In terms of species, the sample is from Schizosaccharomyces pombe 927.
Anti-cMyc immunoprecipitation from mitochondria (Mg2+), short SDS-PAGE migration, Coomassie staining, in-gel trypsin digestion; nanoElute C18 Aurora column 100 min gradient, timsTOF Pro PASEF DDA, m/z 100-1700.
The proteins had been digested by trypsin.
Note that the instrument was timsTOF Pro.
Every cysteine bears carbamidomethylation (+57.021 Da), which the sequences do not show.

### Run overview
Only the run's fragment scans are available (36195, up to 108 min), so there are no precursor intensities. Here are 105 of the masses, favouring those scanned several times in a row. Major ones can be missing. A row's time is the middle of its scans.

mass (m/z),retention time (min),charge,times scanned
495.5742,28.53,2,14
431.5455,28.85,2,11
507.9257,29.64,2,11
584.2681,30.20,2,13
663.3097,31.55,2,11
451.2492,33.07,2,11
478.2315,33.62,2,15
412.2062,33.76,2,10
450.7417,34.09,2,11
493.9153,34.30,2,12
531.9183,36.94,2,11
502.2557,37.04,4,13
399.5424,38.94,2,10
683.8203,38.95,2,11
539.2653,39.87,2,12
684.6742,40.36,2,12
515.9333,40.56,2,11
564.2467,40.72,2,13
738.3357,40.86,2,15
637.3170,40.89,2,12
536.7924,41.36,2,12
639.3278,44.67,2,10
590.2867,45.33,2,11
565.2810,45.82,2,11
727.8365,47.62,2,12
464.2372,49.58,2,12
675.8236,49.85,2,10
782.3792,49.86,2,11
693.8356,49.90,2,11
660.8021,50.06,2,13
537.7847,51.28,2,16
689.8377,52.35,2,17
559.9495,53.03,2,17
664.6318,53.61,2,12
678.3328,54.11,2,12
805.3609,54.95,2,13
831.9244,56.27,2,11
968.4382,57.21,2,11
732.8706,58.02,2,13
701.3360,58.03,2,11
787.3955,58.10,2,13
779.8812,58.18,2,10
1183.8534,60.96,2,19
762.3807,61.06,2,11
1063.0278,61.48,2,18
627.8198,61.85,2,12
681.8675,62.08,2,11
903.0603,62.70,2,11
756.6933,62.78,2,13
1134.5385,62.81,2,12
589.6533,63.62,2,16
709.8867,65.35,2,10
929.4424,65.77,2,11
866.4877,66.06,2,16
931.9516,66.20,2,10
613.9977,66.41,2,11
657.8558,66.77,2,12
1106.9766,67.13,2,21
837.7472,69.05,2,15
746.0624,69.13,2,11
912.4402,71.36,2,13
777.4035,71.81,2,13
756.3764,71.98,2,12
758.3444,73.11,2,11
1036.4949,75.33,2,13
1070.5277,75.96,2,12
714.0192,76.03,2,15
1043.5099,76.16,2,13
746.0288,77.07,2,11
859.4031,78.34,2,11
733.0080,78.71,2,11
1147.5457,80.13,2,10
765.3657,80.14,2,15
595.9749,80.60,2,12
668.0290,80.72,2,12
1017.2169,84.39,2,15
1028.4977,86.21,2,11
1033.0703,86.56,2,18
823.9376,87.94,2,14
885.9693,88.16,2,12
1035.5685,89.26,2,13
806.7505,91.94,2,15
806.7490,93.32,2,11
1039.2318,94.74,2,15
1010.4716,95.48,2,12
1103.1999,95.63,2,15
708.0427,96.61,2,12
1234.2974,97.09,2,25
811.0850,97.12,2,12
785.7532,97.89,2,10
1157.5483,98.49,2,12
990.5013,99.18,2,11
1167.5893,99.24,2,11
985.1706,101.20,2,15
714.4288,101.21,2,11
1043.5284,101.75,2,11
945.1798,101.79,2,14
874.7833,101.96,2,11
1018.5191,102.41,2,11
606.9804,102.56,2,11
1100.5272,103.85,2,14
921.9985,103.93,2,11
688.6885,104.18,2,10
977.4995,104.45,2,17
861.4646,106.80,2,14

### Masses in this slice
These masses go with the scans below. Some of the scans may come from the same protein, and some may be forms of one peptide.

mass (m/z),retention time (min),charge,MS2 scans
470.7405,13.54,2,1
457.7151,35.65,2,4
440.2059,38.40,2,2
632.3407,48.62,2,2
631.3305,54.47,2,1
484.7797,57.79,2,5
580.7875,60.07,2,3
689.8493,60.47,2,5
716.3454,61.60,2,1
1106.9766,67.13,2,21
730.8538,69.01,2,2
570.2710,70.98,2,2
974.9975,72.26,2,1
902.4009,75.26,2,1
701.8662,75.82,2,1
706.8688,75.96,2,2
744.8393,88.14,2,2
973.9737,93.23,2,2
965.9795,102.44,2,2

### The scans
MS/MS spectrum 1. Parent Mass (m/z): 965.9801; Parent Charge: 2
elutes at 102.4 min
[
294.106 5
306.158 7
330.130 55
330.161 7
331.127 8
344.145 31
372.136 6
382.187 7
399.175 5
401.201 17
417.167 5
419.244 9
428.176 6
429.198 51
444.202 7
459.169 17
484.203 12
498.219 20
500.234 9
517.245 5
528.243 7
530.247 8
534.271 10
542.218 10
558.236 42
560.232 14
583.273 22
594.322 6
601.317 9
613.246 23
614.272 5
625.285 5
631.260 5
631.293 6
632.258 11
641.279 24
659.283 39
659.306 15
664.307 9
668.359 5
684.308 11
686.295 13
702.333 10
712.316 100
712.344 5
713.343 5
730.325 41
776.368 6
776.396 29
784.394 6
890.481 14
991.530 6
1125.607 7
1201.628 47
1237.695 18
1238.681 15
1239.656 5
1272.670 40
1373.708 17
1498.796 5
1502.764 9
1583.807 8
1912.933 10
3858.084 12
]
What each peak is:
- y2, 306.158
- y3, 419.244
- y4, 534.271
- y6, 776.396
- y10, 1201.628
- y10++, 601.317
- y11, 1272.670
- y12, 1373.708
- y13, 1502.764
- b3, 330.130
- b4, 429.198
- b5, 558.236
- b6, 659.283
- b7, 730.325
- y4-NH3, 517.245
- y14-H2O, 1583.807
- b6-H2O, 641.279
- b7-H2O, 712.316
- a4, 401.201
- a5, 530.247
- a6, 631.293
- a7, 702.333
- DVE internal, 344.145
- PNTILE internal, 668.359
Leading candidate: DVDVETAPNTILEDLMR, firm, 99%
Source protein: Mannan polymerase II complex anp1 subunit (anp1, O74745)

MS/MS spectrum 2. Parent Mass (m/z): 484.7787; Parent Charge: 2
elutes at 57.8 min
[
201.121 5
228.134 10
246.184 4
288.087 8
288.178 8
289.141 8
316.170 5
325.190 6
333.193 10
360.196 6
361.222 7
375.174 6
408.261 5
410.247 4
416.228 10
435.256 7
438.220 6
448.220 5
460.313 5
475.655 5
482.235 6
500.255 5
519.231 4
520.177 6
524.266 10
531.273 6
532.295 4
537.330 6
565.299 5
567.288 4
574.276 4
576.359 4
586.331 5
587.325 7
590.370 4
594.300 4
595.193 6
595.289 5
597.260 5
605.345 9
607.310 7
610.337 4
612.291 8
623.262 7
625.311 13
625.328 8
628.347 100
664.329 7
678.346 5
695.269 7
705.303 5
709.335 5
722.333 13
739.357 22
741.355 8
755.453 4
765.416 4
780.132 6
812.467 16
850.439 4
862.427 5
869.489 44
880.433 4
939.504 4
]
What each peak is:
- y2, 333.193
- y5, 628.347
- y7, 812.467
- y8, 869.489
- b3, 228.134
- y2-NH3, 316.170
- y3-H2O, 416.228
- y5-H2O, 610.337
Leading candidate: VGALPPTWK, firm, 99%
Source protein: Small ribosomal subunit protein uS15 (rps13, P28189)

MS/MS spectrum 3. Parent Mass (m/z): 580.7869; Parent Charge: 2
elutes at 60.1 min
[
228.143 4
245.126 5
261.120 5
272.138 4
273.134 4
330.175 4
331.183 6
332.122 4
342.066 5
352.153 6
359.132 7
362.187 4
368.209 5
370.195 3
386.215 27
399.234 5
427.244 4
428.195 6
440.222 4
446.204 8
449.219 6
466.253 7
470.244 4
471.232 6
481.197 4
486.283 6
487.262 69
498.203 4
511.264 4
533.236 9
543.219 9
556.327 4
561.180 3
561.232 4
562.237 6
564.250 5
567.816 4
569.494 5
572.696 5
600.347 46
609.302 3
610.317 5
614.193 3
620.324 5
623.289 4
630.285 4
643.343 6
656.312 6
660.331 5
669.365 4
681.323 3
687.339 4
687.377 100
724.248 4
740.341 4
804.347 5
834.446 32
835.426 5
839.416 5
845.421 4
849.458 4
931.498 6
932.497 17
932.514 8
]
What each peak is:
- y3, 386.215
- y4, 487.262
- y5, 600.347
- y6, 687.377
- y7, 834.446
- y8, 931.498
- y8++, 466.253
- b6, 561.232
- y2-NH3, 272.138
- y6-H2O, 669.365
- b6-H2O, 543.219
- a6, 533.236
- PFSITP internal, 643.343
Leading candidate: DGGPFSITPNR, firm, 99%
Source protein: Mannan polymerase II complex anp1 subunit (anp1, O74745)

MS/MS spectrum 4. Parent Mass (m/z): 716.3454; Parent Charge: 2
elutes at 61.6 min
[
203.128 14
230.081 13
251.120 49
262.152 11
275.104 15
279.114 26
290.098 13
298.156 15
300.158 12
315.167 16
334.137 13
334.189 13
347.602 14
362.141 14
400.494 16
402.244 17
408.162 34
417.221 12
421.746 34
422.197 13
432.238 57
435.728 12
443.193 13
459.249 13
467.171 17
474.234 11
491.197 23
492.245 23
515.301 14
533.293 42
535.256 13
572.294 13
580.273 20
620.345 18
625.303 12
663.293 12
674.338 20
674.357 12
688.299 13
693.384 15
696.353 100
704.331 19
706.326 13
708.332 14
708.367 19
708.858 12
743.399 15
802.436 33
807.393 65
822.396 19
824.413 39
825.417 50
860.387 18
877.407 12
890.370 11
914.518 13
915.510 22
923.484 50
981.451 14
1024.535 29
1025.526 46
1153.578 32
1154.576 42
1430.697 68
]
What each peak is:
- y4, 432.238
- y5, 533.293
- y6, 696.353
- y7, 824.413
- y8, 923.484
- y9, 1024.535
- y10, 1153.578
- b2, 279.114
- b3, 408.162
- y3-H2O, 315.167
- y7-NH3, 807.393
- b4-H2O, 491.197
- a2, 251.120
- MET internal, 362.141
- TVQY internal, 492.245
- y10 iso1, 1154.576
Leading candidate: FMETVQYTVEGK, firm, 99%
Source protein: Delta(7)-sterol 5(6)-desaturase erg32 (erg32, O13666)

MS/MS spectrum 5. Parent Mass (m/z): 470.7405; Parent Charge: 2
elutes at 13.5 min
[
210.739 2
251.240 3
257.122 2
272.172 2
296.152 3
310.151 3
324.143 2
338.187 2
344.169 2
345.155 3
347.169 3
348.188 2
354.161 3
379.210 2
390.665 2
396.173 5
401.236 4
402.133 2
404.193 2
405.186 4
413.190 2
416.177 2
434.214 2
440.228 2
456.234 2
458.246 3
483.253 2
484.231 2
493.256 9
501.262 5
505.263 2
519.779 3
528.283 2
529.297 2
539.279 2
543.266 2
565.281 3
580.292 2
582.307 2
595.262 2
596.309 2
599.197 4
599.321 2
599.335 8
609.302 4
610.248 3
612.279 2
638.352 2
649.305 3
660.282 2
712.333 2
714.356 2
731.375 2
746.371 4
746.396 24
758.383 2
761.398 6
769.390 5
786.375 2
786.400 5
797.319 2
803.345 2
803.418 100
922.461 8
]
What each peak is:
- y2, 272.172
- y5, 528.283
- y6, 599.321
- y7, 746.396
- y8, 803.418
- b4, 413.190
- b5, 484.231
- b6, 612.279
- y4-NH3, 440.228
- y6-NH3, 582.307
- y8-NH3, 786.400
- b3-H2O, 324.143
- b6-NH3, 595.262
- a5, 456.234
- AQG internal, 257.122
- GFAA internal, 347.169
Leading candidate: HGFAAQGPR, firm, 99%
Source protein: Mannan polymerase II complex anp1 subunit (anp1, O74745)

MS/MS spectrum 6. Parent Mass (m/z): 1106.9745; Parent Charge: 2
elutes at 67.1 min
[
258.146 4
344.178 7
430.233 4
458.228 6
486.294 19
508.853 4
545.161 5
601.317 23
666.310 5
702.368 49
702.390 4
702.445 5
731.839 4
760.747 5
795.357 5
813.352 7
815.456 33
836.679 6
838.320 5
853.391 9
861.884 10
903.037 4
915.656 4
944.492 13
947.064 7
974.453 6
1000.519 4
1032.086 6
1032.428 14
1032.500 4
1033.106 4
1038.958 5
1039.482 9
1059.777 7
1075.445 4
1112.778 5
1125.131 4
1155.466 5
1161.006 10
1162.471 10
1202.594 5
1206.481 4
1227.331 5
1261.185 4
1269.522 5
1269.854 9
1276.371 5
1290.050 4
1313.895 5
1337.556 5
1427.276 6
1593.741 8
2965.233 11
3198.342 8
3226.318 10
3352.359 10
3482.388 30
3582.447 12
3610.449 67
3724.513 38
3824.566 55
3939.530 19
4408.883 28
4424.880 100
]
What each peak is: none made
Leading candidate: unassigned

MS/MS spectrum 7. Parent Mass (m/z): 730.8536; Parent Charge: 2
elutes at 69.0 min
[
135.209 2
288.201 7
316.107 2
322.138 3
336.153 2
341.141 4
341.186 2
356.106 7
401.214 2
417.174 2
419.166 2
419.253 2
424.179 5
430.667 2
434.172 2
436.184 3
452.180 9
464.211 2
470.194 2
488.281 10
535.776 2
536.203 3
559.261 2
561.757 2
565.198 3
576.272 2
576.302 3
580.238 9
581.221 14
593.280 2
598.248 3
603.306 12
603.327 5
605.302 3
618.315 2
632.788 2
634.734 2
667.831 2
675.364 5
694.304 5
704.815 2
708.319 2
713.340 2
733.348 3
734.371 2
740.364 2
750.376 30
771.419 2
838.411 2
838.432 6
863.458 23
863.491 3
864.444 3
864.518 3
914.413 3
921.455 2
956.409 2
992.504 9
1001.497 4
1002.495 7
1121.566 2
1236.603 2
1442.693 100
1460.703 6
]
What each peak is:
- y2, 288.201
- y4, 488.281
- y5, 603.306
- y6, 750.376
- y7, 863.458
- y8, 992.504
- b3, 341.141
- b5, 598.248
- y6-NH3, 733.348
- b4-NH3, 452.180
- b5-H2O, 580.238
- b5-NH3, 581.221
- b6-NH3, 694.304
- b8-NH3, 956.409
- precursor, 1460.703
Leading candidate: QPDQELFDAELR, firm, 99%
Source protein: Delta(7)-sterol 5(6)-desaturase erg32 (erg32, O13666)

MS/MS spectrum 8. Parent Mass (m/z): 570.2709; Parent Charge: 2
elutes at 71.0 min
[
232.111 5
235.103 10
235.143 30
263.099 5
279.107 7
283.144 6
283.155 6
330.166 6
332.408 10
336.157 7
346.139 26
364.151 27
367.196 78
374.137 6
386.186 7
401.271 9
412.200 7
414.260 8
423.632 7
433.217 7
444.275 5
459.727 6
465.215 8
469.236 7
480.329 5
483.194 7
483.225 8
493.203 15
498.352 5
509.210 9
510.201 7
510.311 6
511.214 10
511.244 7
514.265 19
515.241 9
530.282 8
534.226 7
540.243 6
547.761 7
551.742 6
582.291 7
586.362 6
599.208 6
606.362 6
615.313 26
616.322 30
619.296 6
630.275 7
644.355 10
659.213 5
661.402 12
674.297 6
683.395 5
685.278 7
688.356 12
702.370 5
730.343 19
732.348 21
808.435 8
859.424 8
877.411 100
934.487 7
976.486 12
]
What each peak is:
- y3, 367.196
- y4, 514.265
- y5, 615.313
- y6, 730.343
- y7, 877.411
- y8, 976.486
- a2, 235.143
- FDT-H2O internal, 346.139
- FDT internal, 364.151
Leading candidate: YVFDTFYGK, firm, 99%
Source protein: Delta(7)-sterol 5(6)-desaturase erg32 (erg32, O13666)

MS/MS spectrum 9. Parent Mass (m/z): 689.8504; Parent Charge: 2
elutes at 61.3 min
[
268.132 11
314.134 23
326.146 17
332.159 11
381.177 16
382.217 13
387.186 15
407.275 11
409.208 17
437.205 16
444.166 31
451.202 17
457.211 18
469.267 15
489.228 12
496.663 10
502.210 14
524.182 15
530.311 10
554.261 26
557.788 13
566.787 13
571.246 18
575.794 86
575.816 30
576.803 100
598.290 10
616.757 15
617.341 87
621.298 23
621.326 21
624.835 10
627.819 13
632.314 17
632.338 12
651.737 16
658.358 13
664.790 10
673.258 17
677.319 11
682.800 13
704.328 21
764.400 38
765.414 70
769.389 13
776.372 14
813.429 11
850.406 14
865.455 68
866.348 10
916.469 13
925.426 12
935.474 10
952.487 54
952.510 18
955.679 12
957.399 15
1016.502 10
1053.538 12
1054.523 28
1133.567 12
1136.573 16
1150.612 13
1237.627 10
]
What each peak is:
- y5, 530.311
- y6, 617.341
- y7, 764.400
- y8, 865.455
- y9, 952.487
- y10, 1053.538
- y11++, 575.794
- y9-NH3, 935.474
- y11-NH3, 1133.567
- y11-H2O++, 566.787
- b4-H2O, 409.208
- DPT internal, 314.134
- PTST internal, 387.186
- TSTF internal, 437.205
Leading candidate: LDPTSTFSGVAQR, firm, 99%
Source protein: Putative lipase C4A8.10 (SPAC4A8.10, O14162)

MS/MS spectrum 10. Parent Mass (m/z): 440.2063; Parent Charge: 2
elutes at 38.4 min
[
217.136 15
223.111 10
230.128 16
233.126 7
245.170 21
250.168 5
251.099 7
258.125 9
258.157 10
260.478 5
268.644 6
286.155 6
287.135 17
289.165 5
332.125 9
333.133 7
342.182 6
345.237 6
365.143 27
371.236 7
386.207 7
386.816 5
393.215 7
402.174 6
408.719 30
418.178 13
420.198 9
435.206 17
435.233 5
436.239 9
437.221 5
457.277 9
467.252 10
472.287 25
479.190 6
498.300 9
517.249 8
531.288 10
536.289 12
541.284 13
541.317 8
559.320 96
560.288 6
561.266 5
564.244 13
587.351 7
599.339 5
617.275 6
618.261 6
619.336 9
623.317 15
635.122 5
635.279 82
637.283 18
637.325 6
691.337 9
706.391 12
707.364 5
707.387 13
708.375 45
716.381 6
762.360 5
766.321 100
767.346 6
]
What each peak is:
- y3, 435.206
- y4, 564.244
- y5, 635.279
- y6, 766.321
- y2-H2O, 286.155
- y2-NH3, 287.135
- y3-NH3, 418.178
- y5-H2O, 617.275
- y5-NH3, 618.261
- a2, 217.136
- MAE internal, 332.125
Leading candidate: IMAEMER, good, 95%
Source protein: Mannan polymerase II complex anp1 subunit (anp1, O74745)

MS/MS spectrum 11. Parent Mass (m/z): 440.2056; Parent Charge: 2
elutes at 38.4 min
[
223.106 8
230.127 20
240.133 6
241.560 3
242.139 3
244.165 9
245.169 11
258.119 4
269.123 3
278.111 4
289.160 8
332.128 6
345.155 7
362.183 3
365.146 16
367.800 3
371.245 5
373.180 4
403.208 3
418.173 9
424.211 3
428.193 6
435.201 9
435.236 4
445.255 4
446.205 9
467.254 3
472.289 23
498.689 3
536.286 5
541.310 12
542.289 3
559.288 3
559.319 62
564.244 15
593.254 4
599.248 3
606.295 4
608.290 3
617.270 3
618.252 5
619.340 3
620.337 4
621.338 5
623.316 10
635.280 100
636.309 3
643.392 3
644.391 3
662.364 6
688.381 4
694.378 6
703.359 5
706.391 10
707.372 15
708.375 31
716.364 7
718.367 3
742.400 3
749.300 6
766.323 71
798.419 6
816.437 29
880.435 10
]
Same precursor as scan 10 and at about the same time. Shared peaks include that scan's y3, y4, y5 and y6.
What each peak is:
- y3, 435.201
- y4, 564.244
- y5, 635.280
- y6, 766.323
- y3-NH3, 418.173
- y5-H2O, 617.270
- y5-NH3, 618.252
- y6-NH3, 749.300
- MAE internal, 332.128
Leading candidate: IMAEMER, firm, 99%
Source protein: Mannan polymerase II complex anp1 subunit (anp1, O74745)

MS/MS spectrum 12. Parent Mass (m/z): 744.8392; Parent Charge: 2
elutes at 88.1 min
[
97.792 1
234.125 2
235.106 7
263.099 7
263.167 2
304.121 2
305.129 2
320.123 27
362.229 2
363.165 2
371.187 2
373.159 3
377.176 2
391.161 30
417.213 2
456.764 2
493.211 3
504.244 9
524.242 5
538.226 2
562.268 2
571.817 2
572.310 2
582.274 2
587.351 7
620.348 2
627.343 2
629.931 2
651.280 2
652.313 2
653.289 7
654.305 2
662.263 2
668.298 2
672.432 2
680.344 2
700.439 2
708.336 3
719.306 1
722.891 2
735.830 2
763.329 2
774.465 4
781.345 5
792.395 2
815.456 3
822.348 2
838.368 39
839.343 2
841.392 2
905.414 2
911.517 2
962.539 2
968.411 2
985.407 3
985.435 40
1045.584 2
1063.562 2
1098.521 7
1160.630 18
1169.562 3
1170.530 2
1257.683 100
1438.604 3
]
What each peak is:
- y3, 377.176
- y4, 524.242
- y5, 653.289
- y6, 781.345
- y7, 838.368
- y8, 985.435
- y9, 1098.521
- y10, 1169.562
- b2, 263.099
- b3, 320.123
- b4, 391.161
- b5, 504.244
- b7, 708.336
- y6-H2O, 763.329
- y8-NH3, 968.411
- a2, 235.106
- a4, 363.165
- a7, 680.344
- precursor-H2O++, 735.830
Leading candidate: DFGAIFGQEFSDR, firm, 99%
Source protein: Mannan polymerase II complex anp1 subunit (anp1, O74745)

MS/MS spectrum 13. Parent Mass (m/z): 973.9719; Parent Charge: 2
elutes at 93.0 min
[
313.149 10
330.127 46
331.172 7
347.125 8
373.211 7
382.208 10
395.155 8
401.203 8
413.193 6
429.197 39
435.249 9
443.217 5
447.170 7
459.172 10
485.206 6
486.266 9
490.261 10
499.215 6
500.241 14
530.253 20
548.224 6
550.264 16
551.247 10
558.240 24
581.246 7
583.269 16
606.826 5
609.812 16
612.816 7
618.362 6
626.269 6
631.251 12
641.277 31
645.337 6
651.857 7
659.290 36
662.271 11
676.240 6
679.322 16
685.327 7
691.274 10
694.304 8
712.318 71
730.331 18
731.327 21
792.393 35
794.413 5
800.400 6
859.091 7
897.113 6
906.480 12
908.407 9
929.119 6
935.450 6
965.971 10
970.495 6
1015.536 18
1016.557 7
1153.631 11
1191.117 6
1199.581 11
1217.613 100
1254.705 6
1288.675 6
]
Against scan 1, this peptide measures about 15.98 Da heavier. The peaks in common include scan 1's b3, b4, b5, b6 and b7. Moved by the same mass: that scan's y4 to 550.264, y6 to 792.393, y10 to 1217.613, y11 to 1288.675.
What each peak is:
- y4, 550.264
- y6, 792.393
- y10, 1217.613
- y11, 1288.675
- b3, 330.127
- b4, 429.197
- b5, 558.240
- b6, 659.290
- b7, 730.331
- y4-CH4SO, 486.266
- y5-NH3, 662.271
- y14-H2O++, 800.400
- b6-H2O, 641.277
- b7-H2O, 712.318
- a4, 401.203
- PNT internal, 313.149
Leading candidate: DVDVETAPNTILEDLM[+15.9949]R, good, 90%
Source protein: Mannan polymerase II complex anp1 subunit (anp1, O74745)

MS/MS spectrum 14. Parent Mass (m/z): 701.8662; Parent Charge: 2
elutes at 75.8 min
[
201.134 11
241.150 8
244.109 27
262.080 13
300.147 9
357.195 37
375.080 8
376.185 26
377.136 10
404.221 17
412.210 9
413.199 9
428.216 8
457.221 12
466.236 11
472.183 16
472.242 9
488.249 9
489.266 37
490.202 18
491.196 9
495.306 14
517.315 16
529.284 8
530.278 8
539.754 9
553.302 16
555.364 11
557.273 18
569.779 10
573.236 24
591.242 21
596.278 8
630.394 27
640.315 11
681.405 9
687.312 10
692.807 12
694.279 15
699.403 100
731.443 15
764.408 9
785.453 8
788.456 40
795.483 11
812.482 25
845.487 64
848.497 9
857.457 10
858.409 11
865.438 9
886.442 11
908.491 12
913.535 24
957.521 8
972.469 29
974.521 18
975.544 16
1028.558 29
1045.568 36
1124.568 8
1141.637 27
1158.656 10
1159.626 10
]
What each peak is:
- y3, 376.185
- y4, 489.266
- y6, 699.403
- y7, 812.482
- y8, 913.535
- y9, 1028.558
- y10, 1141.637
- b2, 262.080
- b4, 490.202
- b5, 591.242
- y4-NH3, 472.242
- y6-H2O, 681.405
- b4-H2O, 472.183
- b5-H2O, 573.236
- b10-H2O, 1124.568
Leading candidate: TCIDTIPILDNK, firm, 99%
Source protein: Nucleoporin nup186 (nup186, P78847)
Another precursor seems to contribute: GWLAEGGTLIGTAR, 2+, precursor 701.38. Ions: b2 244.109, y4 404.221, b5 557.273, y6 630.394, y7 731.443, y8 788.456, y9 845.487, y10 974.521

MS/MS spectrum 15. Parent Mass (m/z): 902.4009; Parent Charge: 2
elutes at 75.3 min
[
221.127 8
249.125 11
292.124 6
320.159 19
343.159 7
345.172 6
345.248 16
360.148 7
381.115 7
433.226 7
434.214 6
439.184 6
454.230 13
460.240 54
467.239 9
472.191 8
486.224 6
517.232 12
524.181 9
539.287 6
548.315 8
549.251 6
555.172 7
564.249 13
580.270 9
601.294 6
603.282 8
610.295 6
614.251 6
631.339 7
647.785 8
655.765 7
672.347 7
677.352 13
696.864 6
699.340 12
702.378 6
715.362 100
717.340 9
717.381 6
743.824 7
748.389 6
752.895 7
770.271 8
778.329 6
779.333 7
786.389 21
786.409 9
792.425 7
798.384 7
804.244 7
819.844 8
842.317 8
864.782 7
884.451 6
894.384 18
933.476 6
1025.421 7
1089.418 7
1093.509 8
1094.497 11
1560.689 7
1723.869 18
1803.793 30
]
What each peak is:
- y4, 460.240
- y7, 715.362
- y8, 786.409
- y9, 933.476
- y9++, 467.239
- y10, 1093.509
- y14++, 778.329
- b2, 249.125
- b3, 320.159
- b9, 1089.418
- y3-H2O, 345.172
- y6-NH3, 601.294
- b5-H2O, 564.249
- a2, 221.127
- precursor, 1803.793
Leading candidate: TFAFDECFAPSAPESK, good, 90%
Source protein: Kinesin-like protein 8 (klp8, Q9UTL2)

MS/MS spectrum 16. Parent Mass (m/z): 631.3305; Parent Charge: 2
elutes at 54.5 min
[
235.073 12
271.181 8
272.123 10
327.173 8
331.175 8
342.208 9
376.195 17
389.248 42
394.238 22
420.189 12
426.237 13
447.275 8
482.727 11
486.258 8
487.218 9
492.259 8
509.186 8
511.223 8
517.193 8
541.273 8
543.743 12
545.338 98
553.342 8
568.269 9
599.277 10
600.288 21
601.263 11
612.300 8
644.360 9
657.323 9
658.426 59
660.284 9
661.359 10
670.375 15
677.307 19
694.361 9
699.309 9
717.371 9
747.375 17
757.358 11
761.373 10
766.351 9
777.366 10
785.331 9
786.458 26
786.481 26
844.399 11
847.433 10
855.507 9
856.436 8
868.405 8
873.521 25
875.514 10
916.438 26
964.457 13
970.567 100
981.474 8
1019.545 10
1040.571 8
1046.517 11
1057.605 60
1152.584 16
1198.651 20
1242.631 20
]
What each peak is:
- y3, 389.248
- y5, 545.338
- y6, 658.426
- y7, 786.481
- y8, 873.521
- y9, 970.567
- y10, 1057.605
- y2-NH3, 271.181
- y8-H2O, 855.507
- y10-NH3, 1040.571
- b7-H2O, 699.309
- M[+15.9949]S internal, 235.073
- SPS internal, 272.123
- PSQI internal, 426.237
Leading candidate: GM[+15.9949]SPSQIGVTLR, firm, 99%
Source protein: Small ribosomal subunit protein uS15 (rps13, P28189)

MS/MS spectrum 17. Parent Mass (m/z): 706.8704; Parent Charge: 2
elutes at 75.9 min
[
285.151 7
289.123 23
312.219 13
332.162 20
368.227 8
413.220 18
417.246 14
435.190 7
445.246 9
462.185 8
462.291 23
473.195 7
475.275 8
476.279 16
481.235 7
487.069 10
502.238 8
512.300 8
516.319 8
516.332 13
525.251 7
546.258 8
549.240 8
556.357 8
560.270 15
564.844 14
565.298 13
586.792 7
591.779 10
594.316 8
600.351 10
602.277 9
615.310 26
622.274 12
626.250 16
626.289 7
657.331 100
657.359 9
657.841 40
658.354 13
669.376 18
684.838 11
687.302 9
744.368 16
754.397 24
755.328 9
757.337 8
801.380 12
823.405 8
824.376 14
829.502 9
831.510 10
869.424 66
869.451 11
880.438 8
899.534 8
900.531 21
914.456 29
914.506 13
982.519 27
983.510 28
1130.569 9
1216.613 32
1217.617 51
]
What each peak is:
- y4, 462.291
- y6, 754.397
- y7, 869.424
- y8, 982.519
- y9++, 565.298
- y10, 1216.613
- y11++, 657.331
- b4-H2O, 413.220
- PSF internal, 332.162
- PSFI internal, 445.246
- PSFID internal, 560.270
Leading candidate: VPSFIDYETTIK, firm, 99%
Source protein: Nucleoporin nup186 (nup186, P78847)

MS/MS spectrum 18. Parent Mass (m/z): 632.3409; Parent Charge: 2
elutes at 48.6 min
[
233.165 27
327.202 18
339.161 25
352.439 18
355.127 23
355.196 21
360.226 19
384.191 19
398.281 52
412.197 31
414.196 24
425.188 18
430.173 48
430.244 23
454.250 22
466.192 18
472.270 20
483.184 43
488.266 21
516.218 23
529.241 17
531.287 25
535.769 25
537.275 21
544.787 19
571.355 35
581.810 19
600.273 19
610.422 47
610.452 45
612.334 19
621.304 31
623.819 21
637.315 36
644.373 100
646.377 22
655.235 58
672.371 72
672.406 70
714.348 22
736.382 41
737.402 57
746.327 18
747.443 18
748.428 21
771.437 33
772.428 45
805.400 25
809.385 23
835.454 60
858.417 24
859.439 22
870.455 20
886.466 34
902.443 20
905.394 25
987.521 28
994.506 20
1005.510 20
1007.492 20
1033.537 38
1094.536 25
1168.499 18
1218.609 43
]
What each peak is:
- y4, 430.244
- y5, 531.287
- y6, 644.373
- y7, 772.428
- y8, 886.466
- y9, 987.521
- precursor-NH3++, 623.819
Leading candidate: YLTNQITPGTR, good, 90%
Source protein: DNA replication licensing factor mcm5 (mcm5, P41389)

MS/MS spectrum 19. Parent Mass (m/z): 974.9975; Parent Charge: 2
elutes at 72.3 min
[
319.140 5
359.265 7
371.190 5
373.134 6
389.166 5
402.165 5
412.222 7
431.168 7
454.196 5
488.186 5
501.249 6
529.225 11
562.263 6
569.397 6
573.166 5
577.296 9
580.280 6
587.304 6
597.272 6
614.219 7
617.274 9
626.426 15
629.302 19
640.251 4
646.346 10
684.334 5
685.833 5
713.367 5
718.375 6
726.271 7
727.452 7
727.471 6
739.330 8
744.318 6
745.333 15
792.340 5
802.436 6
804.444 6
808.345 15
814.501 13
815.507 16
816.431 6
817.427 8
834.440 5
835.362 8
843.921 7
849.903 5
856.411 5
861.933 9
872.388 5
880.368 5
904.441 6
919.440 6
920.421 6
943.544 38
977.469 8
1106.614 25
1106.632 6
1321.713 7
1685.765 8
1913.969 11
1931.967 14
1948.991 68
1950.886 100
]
What each peak is:
- y3, 359.265
- y5, 569.397
- y6, 626.426
- y7, 727.471
- y8, 814.501
- y9, 943.544
- y10, 1106.614
- b7, 744.318
- precursor, 1948.991
Leading candidate: NLSGQEDVYESTGPLLVK, good, 90%
Source protein: Kinesin-like protein 8 (klp8, Q9UTL2)

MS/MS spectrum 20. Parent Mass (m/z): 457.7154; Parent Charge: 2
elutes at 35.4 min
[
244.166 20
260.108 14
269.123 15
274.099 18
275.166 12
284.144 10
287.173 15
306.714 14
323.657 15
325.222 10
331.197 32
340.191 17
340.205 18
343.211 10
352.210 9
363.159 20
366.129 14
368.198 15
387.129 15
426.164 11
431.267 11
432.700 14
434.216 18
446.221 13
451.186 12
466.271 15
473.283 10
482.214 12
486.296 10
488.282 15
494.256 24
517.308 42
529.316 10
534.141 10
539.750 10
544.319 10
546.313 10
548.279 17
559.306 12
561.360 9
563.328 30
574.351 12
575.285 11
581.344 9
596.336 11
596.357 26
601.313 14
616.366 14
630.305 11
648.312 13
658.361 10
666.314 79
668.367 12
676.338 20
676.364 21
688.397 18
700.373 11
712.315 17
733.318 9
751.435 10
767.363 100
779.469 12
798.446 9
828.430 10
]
What each peak is:
- y2, 244.166
- y3, 331.197
- y4, 494.256
- y6, 666.314
- y7, 767.363
- DYS internal, 366.129
Leading candidate: FTGDYSPK, firm, 99%
Source protein: Mannan polymerase II complex anp1 subunit (anp1, O74745)

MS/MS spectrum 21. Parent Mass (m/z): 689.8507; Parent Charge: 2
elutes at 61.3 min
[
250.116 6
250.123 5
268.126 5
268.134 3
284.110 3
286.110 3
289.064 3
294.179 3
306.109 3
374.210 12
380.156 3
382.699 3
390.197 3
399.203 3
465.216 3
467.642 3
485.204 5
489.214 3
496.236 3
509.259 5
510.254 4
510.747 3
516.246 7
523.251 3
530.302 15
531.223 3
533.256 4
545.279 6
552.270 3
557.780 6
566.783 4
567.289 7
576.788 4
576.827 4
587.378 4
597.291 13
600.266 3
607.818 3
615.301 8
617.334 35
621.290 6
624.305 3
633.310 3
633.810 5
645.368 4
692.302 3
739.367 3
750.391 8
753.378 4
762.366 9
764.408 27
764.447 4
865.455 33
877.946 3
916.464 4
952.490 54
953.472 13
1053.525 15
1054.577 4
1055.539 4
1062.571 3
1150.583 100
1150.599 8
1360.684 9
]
The same precursor as scan 9 and at about the same time. The peaks in common include that scan's y5, y6, y7, y8, y9 and y10.
What each peak is:
- y3, 374.210
- y5, 530.302
- y6, 617.334
- y7, 764.408
- y7++, 382.699
- y8, 865.455
- y9, 952.490
- y10, 1053.525
- y11, 1150.583
- y12++, 633.310
- b6, 615.301
- b7, 762.366
- y11-H2O++, 566.783
- y11-NH3++, 567.289
- y12-H2O++, 624.305
- b5-H2O, 496.236
- b6-H2O, 597.291
- PTSTFS internal, 621.290
Leading candidate: LDPTSTFSGVAQR, firm, 99%
Source protein: Putative lipase C4A8.10 (SPAC4A8.10, O14162)

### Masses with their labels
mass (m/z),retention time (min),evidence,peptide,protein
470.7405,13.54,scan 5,HGFAAQGPR,anp1
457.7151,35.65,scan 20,FTGDYSPK,anp1
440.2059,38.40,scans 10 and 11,IMAEMER,anp1
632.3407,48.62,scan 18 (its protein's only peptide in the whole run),YLTNQITPGTR,mcm5 (rests on one peptide)
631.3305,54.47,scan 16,GM[+15.9949]SPSQIGVTLR,rps13
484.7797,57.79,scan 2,VGALPPTWK,rps13
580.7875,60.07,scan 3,DGGPFSITPNR,anp1
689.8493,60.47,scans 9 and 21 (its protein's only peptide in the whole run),LDPTSTFSGVAQR,SPAC4A8.10 (rests on one peptide)
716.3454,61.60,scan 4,FMETVQYTVEGK,erg32
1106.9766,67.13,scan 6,unknown,-
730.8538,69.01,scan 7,QPDQELFDAELR,erg32
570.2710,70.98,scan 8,YVFDTFYGK,erg32
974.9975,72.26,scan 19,NLSGQEDVYESTGPLLVK,klp8
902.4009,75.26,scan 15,TFAFDECFAPSAPESK,klp8
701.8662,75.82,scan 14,TCIDTIPILDNK,nup186
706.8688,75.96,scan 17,VPSFIDYETTIK,nup186
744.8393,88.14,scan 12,DFGAIFGQEFSDR,anp1
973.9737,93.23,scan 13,DVDVETAPNTILEDLM[+15.9949]R,anp1
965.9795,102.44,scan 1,DVDVETAPNTILEDLMR,anp1

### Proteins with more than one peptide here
- Scans 1, 3, 5, 10, 11, 12, 13 and 20: 6 peptides of Mannan polymerase II complex anp1 subunit (anp1, O74745). These scans cover residues 10-20, 90-97, 173-194, 221-237 and 382-388 of its 430 residues.
- Scans 2 and 16: 2 peptides of Small ribosomal subunit protein uS15 (rps13, P28189). These scans cover residues 44-55 and 132-140 of its 151 residues.
- Scans 4, 7 and 8: 3 peptides of Delta(7)-sterol 5(6)-desaturase erg32 (erg32, O13666). These scans cover residues 11-19, 285-296 and 307-318 of its 329 residues.
- Scans 14 and 17: 2 peptides of Nucleoporin nup186 (nup186, P78847). These scans cover residues 171-182 and 334-345 of its 1647 residues.
- Scans 15 and 19: 2 peptides of Kinesin-like protein 8 (klp8, Q9UTL2). These scans cover residues 60-93 of its 511 residues.